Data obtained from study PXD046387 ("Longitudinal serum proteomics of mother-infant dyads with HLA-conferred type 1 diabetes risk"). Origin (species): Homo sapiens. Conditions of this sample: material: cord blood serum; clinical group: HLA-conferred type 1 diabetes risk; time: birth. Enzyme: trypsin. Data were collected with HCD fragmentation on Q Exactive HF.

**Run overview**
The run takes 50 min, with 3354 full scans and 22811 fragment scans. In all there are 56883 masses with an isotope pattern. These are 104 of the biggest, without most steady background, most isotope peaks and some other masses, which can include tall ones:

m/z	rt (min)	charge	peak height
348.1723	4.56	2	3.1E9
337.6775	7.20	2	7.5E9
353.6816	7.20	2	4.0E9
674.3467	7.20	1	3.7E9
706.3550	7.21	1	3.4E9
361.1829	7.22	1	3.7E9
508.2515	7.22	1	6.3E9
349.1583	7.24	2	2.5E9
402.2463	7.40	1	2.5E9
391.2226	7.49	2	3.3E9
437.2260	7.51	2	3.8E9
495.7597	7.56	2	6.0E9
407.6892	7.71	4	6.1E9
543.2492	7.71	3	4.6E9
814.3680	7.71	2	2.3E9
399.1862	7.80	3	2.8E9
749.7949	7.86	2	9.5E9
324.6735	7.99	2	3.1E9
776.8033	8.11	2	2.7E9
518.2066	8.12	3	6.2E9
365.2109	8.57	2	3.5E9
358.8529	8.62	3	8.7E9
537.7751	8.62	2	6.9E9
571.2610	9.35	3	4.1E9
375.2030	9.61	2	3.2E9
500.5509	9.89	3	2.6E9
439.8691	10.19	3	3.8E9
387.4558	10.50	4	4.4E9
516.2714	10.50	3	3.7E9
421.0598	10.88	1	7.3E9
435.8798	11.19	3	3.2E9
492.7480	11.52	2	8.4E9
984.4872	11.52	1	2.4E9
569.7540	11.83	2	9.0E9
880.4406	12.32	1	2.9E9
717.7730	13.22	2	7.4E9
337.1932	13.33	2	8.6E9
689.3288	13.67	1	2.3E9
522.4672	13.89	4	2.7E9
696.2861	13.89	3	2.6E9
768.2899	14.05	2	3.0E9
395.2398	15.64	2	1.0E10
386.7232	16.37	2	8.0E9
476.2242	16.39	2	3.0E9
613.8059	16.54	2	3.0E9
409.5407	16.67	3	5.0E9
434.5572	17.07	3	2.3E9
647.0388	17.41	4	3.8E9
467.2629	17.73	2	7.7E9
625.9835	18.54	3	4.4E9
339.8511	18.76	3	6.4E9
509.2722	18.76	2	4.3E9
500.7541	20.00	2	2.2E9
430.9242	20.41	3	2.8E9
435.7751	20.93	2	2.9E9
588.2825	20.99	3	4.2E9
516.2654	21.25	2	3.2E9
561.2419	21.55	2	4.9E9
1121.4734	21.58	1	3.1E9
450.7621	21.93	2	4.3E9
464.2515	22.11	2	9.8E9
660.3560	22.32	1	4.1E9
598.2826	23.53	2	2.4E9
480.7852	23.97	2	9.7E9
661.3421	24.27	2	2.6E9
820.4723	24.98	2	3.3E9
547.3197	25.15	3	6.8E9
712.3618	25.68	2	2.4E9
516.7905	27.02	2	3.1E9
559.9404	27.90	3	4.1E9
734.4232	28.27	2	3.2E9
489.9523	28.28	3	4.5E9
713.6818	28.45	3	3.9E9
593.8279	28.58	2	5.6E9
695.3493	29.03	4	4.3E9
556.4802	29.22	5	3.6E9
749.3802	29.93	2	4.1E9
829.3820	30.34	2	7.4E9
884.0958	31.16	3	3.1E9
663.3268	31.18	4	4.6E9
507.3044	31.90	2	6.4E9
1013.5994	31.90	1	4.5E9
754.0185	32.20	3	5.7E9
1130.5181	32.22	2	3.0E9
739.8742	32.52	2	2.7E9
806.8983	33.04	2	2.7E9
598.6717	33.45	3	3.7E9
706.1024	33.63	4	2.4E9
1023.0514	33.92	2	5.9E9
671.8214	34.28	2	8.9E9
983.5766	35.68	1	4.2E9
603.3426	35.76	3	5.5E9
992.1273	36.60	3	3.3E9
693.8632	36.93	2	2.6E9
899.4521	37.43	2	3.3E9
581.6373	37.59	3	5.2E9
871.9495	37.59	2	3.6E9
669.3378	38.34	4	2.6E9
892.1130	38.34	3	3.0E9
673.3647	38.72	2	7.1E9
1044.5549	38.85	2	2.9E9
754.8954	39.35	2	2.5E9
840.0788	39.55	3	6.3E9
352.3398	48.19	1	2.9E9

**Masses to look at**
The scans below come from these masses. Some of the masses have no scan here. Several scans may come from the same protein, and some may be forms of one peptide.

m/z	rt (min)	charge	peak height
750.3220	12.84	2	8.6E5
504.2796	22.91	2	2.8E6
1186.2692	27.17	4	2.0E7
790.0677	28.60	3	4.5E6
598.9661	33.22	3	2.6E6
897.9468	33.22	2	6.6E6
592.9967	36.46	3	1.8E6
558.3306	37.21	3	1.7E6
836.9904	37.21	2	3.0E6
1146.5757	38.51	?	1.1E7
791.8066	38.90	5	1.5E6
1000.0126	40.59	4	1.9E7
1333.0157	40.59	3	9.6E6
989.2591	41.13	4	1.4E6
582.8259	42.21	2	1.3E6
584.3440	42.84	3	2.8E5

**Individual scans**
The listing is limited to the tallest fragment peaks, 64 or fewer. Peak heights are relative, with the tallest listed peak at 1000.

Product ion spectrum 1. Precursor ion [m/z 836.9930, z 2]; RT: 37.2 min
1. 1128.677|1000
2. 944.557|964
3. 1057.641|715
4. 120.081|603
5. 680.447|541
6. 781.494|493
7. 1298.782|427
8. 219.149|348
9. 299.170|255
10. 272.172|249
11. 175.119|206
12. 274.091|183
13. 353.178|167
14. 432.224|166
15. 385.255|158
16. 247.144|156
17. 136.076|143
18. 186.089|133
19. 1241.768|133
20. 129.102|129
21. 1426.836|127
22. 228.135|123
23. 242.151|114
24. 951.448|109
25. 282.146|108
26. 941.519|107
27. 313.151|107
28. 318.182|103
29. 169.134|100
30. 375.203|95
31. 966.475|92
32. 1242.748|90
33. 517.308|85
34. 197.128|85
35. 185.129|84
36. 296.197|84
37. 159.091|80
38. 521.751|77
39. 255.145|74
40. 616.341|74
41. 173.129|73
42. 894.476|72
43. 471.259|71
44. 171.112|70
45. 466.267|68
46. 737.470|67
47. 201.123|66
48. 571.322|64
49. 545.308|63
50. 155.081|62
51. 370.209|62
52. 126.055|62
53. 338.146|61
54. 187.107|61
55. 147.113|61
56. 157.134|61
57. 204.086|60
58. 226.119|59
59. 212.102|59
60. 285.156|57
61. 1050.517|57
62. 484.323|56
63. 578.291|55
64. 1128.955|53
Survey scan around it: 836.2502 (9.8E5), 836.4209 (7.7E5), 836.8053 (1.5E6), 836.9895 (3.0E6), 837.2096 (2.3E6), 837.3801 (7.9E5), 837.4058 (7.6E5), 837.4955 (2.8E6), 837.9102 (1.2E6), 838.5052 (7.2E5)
Sequence: FVQGLALYTPVVLPR (secure)
From: Angiotensinogen (AGT, P01019)
Labelled peaks: 120.081 (Imm-F), 136.076 (Imm-Y), 157.134 (internal LA-CO), 169.134 (internal PV-CO), 171.112 (internal GL), 175.119 (y1), 185.129 (internal LA), 186.089 (internal QG), 197.128 (internal PV), 219.149 (a2), 228.135 (internal VQ), 242.151 (internal GLA), 247.144 (b2), 255.145 (y2-NH3), 272.172 (y2), 285.156 (internal VQG), 296.197 (internal PVV), 299.170 (internal QGL), 370.209 (internal QGLA), 375.203 (b3), 385.255 (y3), 432.224 (b4), 484.323 (y4), 545.308 (b5), 616.341 (b6), 680.447 (y6), 781.494 (y7), 944.557 (y8), 1057.641 (y9), 1128.677 (y10), 1241.768 (y11), 1298.782 (y12), 1426.836 (y13)

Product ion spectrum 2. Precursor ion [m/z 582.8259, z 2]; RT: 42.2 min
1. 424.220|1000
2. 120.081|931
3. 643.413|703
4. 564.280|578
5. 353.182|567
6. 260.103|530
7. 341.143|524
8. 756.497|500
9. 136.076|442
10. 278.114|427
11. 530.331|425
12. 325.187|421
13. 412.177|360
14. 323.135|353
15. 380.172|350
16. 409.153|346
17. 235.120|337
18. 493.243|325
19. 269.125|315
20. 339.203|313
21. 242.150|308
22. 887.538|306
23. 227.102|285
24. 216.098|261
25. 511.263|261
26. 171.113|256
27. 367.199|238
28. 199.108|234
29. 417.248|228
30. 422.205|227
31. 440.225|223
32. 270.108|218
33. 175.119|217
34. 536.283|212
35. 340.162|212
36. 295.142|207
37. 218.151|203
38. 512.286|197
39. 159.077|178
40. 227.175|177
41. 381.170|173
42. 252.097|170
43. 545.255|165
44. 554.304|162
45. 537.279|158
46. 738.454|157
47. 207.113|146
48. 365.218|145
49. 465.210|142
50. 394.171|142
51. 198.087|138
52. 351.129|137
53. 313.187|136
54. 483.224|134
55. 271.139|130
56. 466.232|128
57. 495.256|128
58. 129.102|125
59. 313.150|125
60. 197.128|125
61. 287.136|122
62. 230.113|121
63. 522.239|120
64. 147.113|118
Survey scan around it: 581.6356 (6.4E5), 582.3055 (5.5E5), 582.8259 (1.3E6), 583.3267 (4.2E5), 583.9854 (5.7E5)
Sequence: [+43.0058]-SFMLLILER (probable)
From: Thyroxine-binding globulin (SERPINA7, P05543)
Labelled peaks: 120.081 (Imm-F), 175.119 (y1), 260.103 (b2-H2O), 278.114 (b2), 287.136 (y2-NH3), 409.153 (b3), 417.248 (y3), 522.239 (b4), 530.331 (y4), 643.413 (y5), 756.497 (y6), 887.538 (y7)

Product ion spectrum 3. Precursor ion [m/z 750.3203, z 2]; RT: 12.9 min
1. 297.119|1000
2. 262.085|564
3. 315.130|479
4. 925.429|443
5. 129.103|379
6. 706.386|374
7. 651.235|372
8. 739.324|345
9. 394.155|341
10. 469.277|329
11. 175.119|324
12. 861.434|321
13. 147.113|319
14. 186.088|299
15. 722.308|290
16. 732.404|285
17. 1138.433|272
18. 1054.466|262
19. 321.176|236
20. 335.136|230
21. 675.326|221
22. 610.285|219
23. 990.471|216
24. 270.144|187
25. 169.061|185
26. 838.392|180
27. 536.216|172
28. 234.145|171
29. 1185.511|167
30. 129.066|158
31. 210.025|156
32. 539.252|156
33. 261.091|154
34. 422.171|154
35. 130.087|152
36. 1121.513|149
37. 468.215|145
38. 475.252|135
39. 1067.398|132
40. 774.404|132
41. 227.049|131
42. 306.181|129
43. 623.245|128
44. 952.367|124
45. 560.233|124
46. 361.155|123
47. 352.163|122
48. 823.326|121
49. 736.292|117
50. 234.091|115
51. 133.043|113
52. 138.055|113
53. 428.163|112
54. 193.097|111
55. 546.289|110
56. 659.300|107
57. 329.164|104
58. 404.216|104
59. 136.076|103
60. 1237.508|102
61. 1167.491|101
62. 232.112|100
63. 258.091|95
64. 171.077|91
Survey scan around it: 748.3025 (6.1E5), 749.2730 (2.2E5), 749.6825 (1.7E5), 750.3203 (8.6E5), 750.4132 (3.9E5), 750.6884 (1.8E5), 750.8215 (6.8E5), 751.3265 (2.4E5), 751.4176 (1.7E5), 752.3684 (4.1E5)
Sequence: EGQMESVEAAM[+15.9949]SSK (secure)
From: Thyroxine-binding globulin (SERPINA7, P05543)
Labelled peaks: 129.103 (y1-H2O), 130.087 (y1-NH3), 147.113 (y1), 169.061 (b2-H2O), 234.145 (y2), 297.119 (b3-H2O), 315.130 (b3), 321.176 (y3), 404.216 (y4-CH4SO), 428.163 (b4-H2O), 468.215 (y4), 475.252 (y5-CH4SO), 539.252 (y5), 546.289 (y6-CH4SO), 610.285 (y6), 675.326 (y7-CH4SO), 722.308 (y7-NH3), 739.324 (y7), 838.392 (y8), 861.434 (y9-CH4SO), 925.429 (y9), 990.471 (y10-CH4SO), 1054.466 (y10), 1121.513 (y11-CH4SO), 1167.491 (y11-H2O), 1185.511 (y11)

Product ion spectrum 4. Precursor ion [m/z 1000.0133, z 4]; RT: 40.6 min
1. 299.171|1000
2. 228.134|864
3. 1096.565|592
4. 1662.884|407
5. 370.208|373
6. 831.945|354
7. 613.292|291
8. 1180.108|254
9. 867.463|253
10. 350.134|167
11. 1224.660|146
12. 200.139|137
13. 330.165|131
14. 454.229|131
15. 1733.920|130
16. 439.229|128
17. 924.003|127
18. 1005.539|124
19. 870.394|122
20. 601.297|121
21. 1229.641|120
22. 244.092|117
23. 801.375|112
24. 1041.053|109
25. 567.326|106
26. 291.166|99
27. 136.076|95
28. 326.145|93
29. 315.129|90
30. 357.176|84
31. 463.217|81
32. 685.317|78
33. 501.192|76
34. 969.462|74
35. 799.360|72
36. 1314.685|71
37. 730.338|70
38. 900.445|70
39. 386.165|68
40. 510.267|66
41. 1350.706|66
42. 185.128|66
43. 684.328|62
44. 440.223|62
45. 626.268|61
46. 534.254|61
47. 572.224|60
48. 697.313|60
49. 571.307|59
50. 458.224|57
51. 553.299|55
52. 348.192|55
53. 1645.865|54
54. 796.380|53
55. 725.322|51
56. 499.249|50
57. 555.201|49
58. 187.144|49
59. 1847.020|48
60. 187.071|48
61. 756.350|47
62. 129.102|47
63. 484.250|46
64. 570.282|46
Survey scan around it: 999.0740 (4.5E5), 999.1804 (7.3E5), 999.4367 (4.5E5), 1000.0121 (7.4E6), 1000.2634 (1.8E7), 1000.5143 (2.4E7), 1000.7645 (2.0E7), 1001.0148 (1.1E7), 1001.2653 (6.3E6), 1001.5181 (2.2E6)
Sequence: [+43.0058]-AIAANEADAVTLDAGLVYDAYLAPNNLKPVVAEFYGSK (probable)
From: Serotransferrin (TF, P02787)
Labelled peaks: 129.102 (y1-H2O), 136.076 (Imm-Y), 185.128 (internal IA), 187.071 (internal AD), 200.139 (a2), 228.134 (b2), 244.092 (internal NE), 291.166 (y3), 299.171 (b3), 315.129 (internal ANE), 326.145 (internal PNN), 330.165 (internal TLD), 348.192 (internal AYL), 350.134 (internal YDA), 357.176 (internal ADAV), 370.208 (b4), 386.165 (internal AANE), 439.229 (internal PNNL), 454.229 (y4), 463.217 (internal DAYL), 484.250 (b5), 567.326 (internal PNNLK), 601.297 (y5), 613.292 (b6), 684.328 (b7), 730.338 (y6), 799.360 (b8), 801.375 (y7), 831.945 (y15++), 867.463 (y16++), 870.394 (b9), 900.445 (y8), 924.003 (y17++), 969.462 (b10), 1005.539 (y18++), 1041.053 (y19++), 1096.565 (y10), 1180.108 (y21++), 1224.660 (y11), 1229.641 (y22++), 1314.685 (y24++), 1645.865 (y15-NH3), 1662.884 (y15), 1733.920 (y16)

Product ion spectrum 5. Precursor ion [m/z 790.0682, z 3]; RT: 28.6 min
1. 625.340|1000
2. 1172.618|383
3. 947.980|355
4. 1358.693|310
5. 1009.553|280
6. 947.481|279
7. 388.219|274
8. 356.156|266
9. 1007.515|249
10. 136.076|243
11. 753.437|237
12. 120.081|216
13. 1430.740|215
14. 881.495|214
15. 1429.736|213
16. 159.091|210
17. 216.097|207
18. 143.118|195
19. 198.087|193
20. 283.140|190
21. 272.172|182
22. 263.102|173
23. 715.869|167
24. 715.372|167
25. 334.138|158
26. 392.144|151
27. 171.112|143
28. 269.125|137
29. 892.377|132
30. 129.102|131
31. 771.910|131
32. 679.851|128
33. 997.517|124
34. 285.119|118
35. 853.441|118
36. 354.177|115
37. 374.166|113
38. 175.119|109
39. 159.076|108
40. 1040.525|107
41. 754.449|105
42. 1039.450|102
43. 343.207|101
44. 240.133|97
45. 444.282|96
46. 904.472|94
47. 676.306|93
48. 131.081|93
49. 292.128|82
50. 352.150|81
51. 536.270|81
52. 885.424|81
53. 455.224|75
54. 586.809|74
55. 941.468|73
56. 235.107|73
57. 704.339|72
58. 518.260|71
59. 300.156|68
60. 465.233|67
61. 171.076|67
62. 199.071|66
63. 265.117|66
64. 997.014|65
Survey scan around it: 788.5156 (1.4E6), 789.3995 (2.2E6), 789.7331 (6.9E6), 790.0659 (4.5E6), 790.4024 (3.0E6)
Sequence: SQSVSSSYLAWYQQKPGQAPR (probable)
From: Immunoglobulin kappa variable 3-20 (IGKV3-20, P01619)
Labelled peaks: 136.076 (Imm-Y), 159.091 (Imm-W), 175.119 (y1), 198.087 (b2-H2O), 199.071 (b2-NH3), 216.097 (b2), 272.172 (y2), 283.140 (internal PGQ), 285.119 (b3-H2O), 292.128 (internal YQ), 343.207 (y3), 354.177 (internal PGQA), 586.809 (y10++), 625.340 (y6), 679.851 (y11++), 715.372 (y12++), 715.869 (y12++ 13C), 753.437 (y7), 771.910 (y13++), 853.441 (y14++), 881.495 (y8), 1009.553 (y9), 1172.618 (y10), 1358.693 (y11), 1429.736 (y12), 1430.740 (y12 13C)

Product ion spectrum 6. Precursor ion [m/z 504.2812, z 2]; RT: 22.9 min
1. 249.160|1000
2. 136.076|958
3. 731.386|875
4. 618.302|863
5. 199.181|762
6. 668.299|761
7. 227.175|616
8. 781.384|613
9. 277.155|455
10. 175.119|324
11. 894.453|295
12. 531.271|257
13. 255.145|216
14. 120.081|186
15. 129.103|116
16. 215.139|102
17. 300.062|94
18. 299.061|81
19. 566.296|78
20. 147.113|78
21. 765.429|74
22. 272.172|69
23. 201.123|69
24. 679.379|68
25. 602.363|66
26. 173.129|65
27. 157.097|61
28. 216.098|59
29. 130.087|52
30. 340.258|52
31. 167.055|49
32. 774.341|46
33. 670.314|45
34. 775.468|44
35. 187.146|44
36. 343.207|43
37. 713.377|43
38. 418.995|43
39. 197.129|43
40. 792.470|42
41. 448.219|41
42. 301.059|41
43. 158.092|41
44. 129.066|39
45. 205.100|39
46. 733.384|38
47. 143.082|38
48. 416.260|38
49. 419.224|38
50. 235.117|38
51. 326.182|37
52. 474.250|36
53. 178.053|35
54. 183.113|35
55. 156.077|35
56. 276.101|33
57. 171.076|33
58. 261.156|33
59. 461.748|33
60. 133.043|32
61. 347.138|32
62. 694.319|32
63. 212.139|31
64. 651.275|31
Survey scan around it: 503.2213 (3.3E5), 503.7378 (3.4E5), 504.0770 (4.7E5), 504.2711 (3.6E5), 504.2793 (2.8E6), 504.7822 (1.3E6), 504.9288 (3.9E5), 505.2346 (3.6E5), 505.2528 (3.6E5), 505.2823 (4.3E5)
Sequence: LLIYGAS[+27.9949]SR (uncertain); else LLIYGASS[+27.9949]R (uncertain)
From: Immunoglobulin kappa variable 3-20 (IGKV3-20, P01619)
Labelled peaks (top candidate): 129.066 (internal GA), 136.076 (Imm-Y), 158.092 (y1-NH3), 175.119 (y1), 199.181 (a2), 216.098 (y4-NH3++), 227.175 (b2), 249.160 (internal IY-CO), 277.155 (internal IY), 340.258 (b3), 448.219 (y4), 651.275 (y6-NH3), 668.299 (y6), 781.384 (y7)

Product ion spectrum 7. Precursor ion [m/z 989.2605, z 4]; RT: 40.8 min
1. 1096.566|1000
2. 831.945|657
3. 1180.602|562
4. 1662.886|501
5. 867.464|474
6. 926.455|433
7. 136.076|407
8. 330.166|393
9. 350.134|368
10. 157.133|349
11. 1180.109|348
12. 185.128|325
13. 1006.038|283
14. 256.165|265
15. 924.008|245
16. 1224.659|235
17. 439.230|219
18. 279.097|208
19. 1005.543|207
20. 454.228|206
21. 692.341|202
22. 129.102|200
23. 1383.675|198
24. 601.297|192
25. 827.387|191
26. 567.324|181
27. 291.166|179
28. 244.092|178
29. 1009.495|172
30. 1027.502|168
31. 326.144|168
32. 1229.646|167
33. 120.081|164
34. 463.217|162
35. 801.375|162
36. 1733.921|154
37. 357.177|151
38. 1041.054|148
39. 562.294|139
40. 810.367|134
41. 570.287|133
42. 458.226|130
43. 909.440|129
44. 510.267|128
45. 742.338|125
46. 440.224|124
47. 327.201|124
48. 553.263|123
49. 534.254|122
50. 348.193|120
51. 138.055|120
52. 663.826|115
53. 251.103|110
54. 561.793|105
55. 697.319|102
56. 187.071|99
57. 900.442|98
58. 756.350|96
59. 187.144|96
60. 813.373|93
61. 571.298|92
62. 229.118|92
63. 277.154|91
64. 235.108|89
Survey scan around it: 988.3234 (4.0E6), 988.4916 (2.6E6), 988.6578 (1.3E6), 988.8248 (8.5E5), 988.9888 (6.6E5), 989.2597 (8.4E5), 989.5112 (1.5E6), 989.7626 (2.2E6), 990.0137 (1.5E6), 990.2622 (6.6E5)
Relative to scan 4, this peptide measures about 43.01 Da lighter. Recurring here: that scan's y15, y15++, y16, y16++, y17++, y18++, y19++ and y21++. Moved by the same mass: scan 4's b2 to 185.128, b3 to 256.165, b4 to 327.201, b6 to 570.287, b8 to 756.350.
Sequence: AIAANEADAVTLDAGLVYDAYLAPNNLKPVVAEFYGSK (secure)
From: Serotransferrin (TF, P02787)
Labelled peaks: 120.081 (Imm-F), 129.102 (y1-H2O), 136.076 (Imm-Y), 157.133 (a2), 185.128 (b2), 187.071 (internal AD), 229.118 (internal LD), 235.108 (internal AY), 244.092 (internal NE), 251.103 (internal YD-CO), 256.165 (b3), 277.154 (internal YL), 279.097 (internal YD), 291.166 (y3), 326.144 (internal PNN), 327.201 (b4), 330.166 (internal TLD), 348.193 (internal AYL), 350.134 (internal YDA), 357.177 (internal ADAV), 439.230 (internal PNNL), 454.228 (y4), 463.217 (internal DAYL), 553.263 (b6-NH3), 567.324 (internal PNNLK), 570.287 (b6), 601.297 (y5), 756.350 (b8), 801.375 (y7), 810.367 (b9-NH3), 827.387 (b9), 831.945 (y15++), 867.464 (y16++), 900.442 (y8), 924.008 (y17++), 926.455 (b10), 1005.543 (y18++), 1006.038 (y18++ 13C), 1009.495 (b11-H2O), 1027.502 (b11), 1041.054 (y19++), 1096.566 (y10), 1180.109 (y21++), 1180.602 (y21++ 13C), 1224.659 (y11), 1383.675 (b15), 1662.886 (y15), 1733.921 (y16)

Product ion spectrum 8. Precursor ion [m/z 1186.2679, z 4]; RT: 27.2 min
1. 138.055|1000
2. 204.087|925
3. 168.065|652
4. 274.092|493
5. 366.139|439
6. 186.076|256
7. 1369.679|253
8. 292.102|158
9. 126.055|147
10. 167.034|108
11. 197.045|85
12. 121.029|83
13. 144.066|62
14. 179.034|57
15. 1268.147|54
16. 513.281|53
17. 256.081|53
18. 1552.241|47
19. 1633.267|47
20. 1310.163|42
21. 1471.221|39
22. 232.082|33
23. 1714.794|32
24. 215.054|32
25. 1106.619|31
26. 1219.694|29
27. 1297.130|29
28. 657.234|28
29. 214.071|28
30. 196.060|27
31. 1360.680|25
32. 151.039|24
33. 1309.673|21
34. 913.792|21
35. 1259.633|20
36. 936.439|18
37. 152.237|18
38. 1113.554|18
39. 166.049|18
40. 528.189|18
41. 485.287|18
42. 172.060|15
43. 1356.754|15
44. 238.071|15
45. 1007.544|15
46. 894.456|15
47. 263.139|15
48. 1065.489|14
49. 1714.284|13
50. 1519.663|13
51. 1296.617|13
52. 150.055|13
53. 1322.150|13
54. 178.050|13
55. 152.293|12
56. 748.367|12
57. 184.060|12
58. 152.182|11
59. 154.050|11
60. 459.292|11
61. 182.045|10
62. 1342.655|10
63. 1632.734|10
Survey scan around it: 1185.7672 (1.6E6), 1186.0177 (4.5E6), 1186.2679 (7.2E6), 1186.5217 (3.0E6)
Sequence: VYIHPFHLVIHN[+2204.7724]ESTC[+57.0215]EQLAK with an M+2 precursor (probable)
From: Angiotensinogen (AGT, P01019)
Labelled peaks: 138.055 (oxonium HexNAc fragment), 144.066 (oxonium HexNAc fragment), 168.065 (oxonium HexNAc-2H2O), 186.076 (oxonium HexNAc-H2O), 204.087 (oxonium HexNAc), 263.139 (b2), 274.092 (oxonium NeuAc-H2O), 292.102 (oxonium NeuAc), 366.139 (oxonium HexHexNAc), 459.292 (y4), 485.287 (a4), 513.281 (b4), 528.189 (oxonium Hex2HexNAc), 657.234 (oxonium HexHexNAcNeuAc), 748.367 (y6), 894.456 (b7), 936.439 (y8), 1007.544 (b8), 1065.489 (y9), 1106.619 (b9), 1219.694 (b10), 1268.147 (Y0++), 1356.754 (b11), 1369.679 (Y1++), 1471.221 (Y2++), 1552.241 (Y3++), 1633.267 (Y4++), 1714.284 (Y5++), 1714.794 (Y5++ 13C)

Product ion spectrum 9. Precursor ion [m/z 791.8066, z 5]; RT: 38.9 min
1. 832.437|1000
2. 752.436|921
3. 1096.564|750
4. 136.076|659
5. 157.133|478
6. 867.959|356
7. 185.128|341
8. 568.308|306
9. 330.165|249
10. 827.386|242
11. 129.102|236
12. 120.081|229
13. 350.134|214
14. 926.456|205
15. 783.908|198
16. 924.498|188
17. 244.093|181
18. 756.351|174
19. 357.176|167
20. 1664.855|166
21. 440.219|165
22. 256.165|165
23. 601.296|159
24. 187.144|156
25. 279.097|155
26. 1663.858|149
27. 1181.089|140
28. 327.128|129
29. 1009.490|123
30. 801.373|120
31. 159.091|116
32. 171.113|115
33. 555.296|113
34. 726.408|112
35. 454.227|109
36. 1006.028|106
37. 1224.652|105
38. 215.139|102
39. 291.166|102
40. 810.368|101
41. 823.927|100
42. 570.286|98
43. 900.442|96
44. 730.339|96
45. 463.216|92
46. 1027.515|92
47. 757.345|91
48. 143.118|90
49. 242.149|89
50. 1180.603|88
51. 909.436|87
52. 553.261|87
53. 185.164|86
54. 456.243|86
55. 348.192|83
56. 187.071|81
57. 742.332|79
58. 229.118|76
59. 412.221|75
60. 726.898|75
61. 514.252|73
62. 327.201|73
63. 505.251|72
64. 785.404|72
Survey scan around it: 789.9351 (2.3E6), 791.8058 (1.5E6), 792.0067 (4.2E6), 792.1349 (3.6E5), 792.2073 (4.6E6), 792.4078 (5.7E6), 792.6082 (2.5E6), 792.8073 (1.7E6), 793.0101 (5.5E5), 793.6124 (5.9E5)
Relative to scan 7, the neutral mass is about 0.98 Da heavier. Shared peaks include that scan's b11, y3, y4, y5, y7, y8, y10 and y11. Moved by the same mass, divided by the ion's charge: that scan's y15 to 1663.858, y15++ to 832.437, y16++ to 867.959, y17++ to 924.498, y18++ to 1006.028.
Sequence: AIAANEADAVTLDAGLVYDAYLAPN[+0.9840]NLKPVVAEFYGSK (uncertain); else AIAANEADAVTLDAGLVYDAYLAPNN[+0.9840]LKPVVAEFYGSK (uncertain)
From: Serotransferrin (TF, P02787)
Labelled peaks (top candidate): 120.081 (Imm-F), 129.102 (y1-H2O), 136.076 (Imm-Y), 143.118 (internal AV-CO), 157.133 (a2), 171.113 (internal AV), 185.128 (b2), 187.071 (internal AD), 187.144 (internal TL-CO), 215.139 (internal TL), 229.118 (internal LD), 242.149 (internal AGL), 244.093 (internal NE), 256.165 (b3), 279.097 (internal YD), 291.166 (y3), 327.128 (internal PN[+0.9840]N), 327.201 (b4), 330.165 (internal TLD), 348.192 (internal AYL), 350.134 (internal YDA), 357.176 (internal ADAV), 454.227 (y4), 463.216 (internal DAYL), 553.261 (b6-NH3), 555.296 (y15+++), 568.308 (internal PN[+0.9840]NLK), 570.286 (b6), 601.296 (y5), 730.339 (y6), 756.351 (b8), 783.908 (y14++), 801.373 (y7), 810.368 (b9-NH3), 823.927 (y15-NH3++), 827.386 (b9), 832.437 (y15++), 867.959 (y16++), 900.442 (y8), 909.436 (b10-NH3), 924.498 (y17++), 926.456 (b10), 1006.028 (y18++), 1009.490 (b11-H2O), 1027.515 (b11), 1096.564 (y10), 1180.603 (y21++), 1224.652 (y11), 1663.858 (y15), 1664.855 (y15 13C)

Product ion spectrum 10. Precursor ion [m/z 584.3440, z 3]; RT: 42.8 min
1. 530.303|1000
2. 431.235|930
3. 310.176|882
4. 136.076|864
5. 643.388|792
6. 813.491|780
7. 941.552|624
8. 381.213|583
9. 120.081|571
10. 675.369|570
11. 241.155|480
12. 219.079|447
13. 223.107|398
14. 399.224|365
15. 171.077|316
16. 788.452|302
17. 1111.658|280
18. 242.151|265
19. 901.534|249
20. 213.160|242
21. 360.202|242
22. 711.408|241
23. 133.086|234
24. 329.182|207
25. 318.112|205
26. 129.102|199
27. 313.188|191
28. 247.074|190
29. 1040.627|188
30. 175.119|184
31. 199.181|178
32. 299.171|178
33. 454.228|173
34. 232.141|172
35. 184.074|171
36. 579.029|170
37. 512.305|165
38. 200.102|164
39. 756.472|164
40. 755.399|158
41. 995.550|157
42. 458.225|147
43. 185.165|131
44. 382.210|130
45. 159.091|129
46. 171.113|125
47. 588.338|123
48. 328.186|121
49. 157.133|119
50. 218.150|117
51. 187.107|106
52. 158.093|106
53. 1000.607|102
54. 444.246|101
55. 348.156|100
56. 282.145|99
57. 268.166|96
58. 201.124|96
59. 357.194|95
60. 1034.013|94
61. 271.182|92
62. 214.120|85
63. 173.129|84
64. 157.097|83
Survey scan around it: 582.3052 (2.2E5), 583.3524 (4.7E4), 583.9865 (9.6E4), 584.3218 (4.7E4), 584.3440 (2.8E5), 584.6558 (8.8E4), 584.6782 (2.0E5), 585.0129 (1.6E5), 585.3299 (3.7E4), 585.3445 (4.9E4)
Sequence: [+27.9949]-VLSALQAVQGLLVAQGR (favoured); else VLS[+27.9949]ALQAVQGLLVAQGR (outside chance)
From: Angiotensinogen (AGT, P01019)
Labelled peaks (top candidate): 158.093 (y1-NH3), 171.113 (internal AV), 173.129 (internal LS-CO), 175.119 (y1), 200.102 (internal QA), 201.124 (internal LS), 213.160 (a2), 232.141 (y2), 241.155 (b2), 242.151 (internal LQ), 299.171 (internal QAV), 310.176 (b3-H2O), 313.188 (internal ALQ), 328.186 (b3), 360.202 (y3), 381.213 (b4-H2O), 399.224 (b4), 431.235 (y4), 512.305 (b5), 530.303 (y5), 643.388 (y6), 711.408 (b7), 756.472 (y7), 813.491 (y8), 941.552 (y9), 995.550 (b10), 1040.627 (y10), 1111.658 (y11)

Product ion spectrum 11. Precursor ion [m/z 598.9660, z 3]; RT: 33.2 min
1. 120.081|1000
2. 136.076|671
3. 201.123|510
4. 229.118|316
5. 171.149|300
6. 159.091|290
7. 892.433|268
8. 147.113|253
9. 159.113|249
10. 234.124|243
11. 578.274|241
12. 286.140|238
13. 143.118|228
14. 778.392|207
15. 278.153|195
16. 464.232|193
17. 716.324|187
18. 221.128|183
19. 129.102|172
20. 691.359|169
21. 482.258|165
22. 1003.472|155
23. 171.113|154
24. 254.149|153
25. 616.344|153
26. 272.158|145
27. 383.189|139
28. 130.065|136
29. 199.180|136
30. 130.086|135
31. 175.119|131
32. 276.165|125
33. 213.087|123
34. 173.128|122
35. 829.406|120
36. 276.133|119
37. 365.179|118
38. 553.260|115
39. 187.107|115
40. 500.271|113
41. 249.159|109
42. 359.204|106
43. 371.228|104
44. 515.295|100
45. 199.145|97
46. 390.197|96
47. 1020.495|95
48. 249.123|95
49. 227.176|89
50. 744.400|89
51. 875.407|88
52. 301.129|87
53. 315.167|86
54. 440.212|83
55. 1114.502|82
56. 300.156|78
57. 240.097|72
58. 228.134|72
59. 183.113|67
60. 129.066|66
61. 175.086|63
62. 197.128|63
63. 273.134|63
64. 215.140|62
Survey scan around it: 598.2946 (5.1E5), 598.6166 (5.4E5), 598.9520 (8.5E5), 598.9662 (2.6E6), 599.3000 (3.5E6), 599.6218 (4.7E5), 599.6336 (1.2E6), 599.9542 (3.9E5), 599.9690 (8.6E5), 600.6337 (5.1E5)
Sequence: VEGLTFQQNSLNWMK (secure)
From: Angiotensinogen (AGT, P01019)
Labelled peaks: 120.081 (Imm-F), 129.102 (y1-H2O), 130.086 (y1-NH3), 143.118 (internal GL-CO), 147.113 (y1), 159.091 (Imm-W), 171.113 (internal GL), 197.128 (internal LT-H2O), 201.123 (a2), 215.140 (internal LT), 221.128 (internal TF-CO), 228.134 (internal LN), 229.118 (b2), 249.123 (internal TF), 254.149 (internal GLT-H2O), 272.158 (internal GLT), 273.134 (internal NW-CO), 276.133 (internal FQ), 278.153 (y2), 286.140 (b3), 300.156 (internal EGL), 301.129 (internal NW), 315.167 (internal NSL), 464.232 (y3), 482.258 (b5-H2O), 500.271 (b5), 578.274 (y4), 691.359 (y5), 778.392 (y6), 875.407 (y7-NH3), 892.433 (y7), 1003.472 (y8-NH3), 1020.495 (y8)

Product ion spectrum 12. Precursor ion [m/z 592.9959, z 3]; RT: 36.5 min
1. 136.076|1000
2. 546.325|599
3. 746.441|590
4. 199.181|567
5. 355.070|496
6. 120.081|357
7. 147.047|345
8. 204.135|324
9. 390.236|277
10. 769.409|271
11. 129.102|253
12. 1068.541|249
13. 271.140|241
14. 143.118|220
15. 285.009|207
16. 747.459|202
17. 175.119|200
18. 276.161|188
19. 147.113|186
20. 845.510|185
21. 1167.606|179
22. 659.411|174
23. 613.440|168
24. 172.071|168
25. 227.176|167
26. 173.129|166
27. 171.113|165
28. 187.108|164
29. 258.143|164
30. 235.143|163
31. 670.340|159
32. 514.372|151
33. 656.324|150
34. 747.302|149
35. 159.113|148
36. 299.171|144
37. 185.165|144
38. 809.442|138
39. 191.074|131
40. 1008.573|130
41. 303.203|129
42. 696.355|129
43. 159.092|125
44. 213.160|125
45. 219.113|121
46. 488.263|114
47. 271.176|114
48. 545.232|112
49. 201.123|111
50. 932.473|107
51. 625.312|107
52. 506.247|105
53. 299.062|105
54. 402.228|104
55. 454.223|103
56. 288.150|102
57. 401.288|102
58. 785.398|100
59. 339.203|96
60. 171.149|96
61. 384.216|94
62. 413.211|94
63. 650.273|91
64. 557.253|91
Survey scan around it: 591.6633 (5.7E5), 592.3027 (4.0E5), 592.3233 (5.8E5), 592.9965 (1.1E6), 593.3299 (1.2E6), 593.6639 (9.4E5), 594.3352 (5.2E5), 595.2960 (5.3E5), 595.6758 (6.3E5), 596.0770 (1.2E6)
Sequence: IGGAIEEVYVSLGVSVGK (secure)
From: Complement component C8 beta chain (C8B, P07358)
Labelled peaks: 129.102 (y1-H2O), 136.076 (Imm-Y), 143.118 (a2), 147.113 (y1), 171.113 (b2), 187.108 (y2-NH3), 204.135 (y2), 258.143 (internal SLG), 271.176 (a4), 299.171 (b4), 303.203 (y3), 390.236 (y4), 546.325 (y6), 659.411 (y7), 670.340 (b7), 746.441 (y8), 769.409 (b8), 845.510 (y9), 932.473 (b9), 1008.573 (y10)

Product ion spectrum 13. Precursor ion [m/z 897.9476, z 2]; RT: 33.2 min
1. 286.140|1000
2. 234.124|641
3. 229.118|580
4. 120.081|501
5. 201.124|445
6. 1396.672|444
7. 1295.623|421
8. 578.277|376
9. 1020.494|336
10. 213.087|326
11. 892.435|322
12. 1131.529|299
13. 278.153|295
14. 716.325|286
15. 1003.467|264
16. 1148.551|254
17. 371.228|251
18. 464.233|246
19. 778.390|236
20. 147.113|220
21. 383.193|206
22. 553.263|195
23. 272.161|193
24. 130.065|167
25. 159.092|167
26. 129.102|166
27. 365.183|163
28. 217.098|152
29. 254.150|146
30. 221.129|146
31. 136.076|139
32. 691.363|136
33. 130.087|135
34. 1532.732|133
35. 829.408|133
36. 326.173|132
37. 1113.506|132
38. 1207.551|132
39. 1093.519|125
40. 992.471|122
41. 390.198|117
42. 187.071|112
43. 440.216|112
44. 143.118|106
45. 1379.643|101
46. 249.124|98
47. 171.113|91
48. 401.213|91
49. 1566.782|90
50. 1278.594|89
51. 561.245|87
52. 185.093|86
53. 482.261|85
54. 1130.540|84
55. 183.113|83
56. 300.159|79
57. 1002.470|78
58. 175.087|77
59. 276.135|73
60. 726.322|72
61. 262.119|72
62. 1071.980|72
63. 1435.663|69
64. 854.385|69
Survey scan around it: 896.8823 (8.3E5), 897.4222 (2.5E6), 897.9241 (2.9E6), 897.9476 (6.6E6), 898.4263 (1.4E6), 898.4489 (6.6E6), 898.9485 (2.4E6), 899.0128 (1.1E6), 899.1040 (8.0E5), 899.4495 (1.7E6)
Same neutral mass as scan 11, at another charge and at about the same time. Recurring here: that scan's y1, y2, y3, y4, y5, y6, y7 and y8.
Sequence: VEGLTFQQNSLNWMK (secure)
From: Angiotensinogen (AGT, P01019)
Labelled peaks: 120.081 (Imm-F), 129.102 (y1-H2O), 130.087 (y1-NH3), 143.118 (internal GL-CO), 147.113 (y1), 159.092 (Imm-W), 171.113 (internal GL), 187.071 (internal EG), 201.124 (a2), 221.129 (internal TF-CO), 229.118 (b2), 249.124 (internal TF), 254.150 (internal GLT-H2O), 272.161 (internal GLT), 276.135 (internal FQ), 278.153 (y2), 286.140 (b3), 464.233 (y3), 482.261 (b5-H2O), 561.245 (y4-NH3), 578.277 (y4), 691.363 (y5), 778.390 (y6), 892.435 (y7), 1003.467 (y8-NH3), 1020.494 (y8), 1130.540 (y9-H2O), 1131.529 (y9-NH3), 1148.551 (y9), 1278.594 (y10-NH3), 1295.623 (y10), 1379.643 (y11-NH3), 1396.672 (y11), 1566.782 (y13)

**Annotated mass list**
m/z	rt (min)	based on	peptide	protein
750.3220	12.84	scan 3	EGQMESVEAAM[+15.9949]SSK	SERPINA7
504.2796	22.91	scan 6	LLIYGAS[+27.9949]SR (site uncertain)	IGKV3-20
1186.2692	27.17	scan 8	VYIHPFHLVIHN[+2204.7724]ESTC[+57.0215]EQLAK with an M+2 precursor	AGT
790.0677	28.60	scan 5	SQSVSSSYLAWYQQKPGQAPR	IGKV3-20
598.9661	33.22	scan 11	VEGLTFQQNSLNWMK	AGT
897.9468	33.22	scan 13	VEGLTFQQNSLNWMK	AGT
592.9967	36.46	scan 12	IGGAIEEVYVSLGVSVGK	C8B
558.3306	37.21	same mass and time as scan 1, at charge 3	FVQGLALYTPVVLPR	AGT
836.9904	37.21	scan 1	FVQGLALYTPVVLPR	AGT
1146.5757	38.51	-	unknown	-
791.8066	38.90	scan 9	AIAANEADAVTLDAGLVYDAYLAPN[+0.9840]NLKPVVAEFYGSK (site uncertain)	TF
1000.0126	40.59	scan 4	[+43.0058]-AIAANEADAVTLDAGLVYDAYLAPNNLKPVVAEFYGSK	TF
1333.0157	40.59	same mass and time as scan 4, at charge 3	[+43.0058]-AIAANEADAVTLDAGLVYDAYLAPNNLKPVVAEFYGSK	TF
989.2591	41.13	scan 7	AIAANEADAVTLDAGLVYDAYLAPNNLKPVVAEFYGSK	TF
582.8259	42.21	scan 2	[+43.0058]-SFMLLILER	SERPINA7
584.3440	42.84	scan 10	[+27.9949]-VLSALQAVQGLLVAQGR (site uncertain)	AGT

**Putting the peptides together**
- Scans 1, 8, 10, 11 and 13: 4 peptides of Angiotensinogen (AGT, P01019). These scans cover residues 27-47, 171-187, 214-228 and 347-361 of its 476 residues.
- Scans 2 and 3: 2 peptides of Thyroxine-binding globulin (SERPINA7, P05543). These scans cover residues 274-287 and 390-398 of its 415 residues.
- Scans 5 and 6: 2 peptides of Immunoglobulin kappa variable 3-20 (IGKV3-20, P01619). These scans cover residues 46-75 of its 116 residues.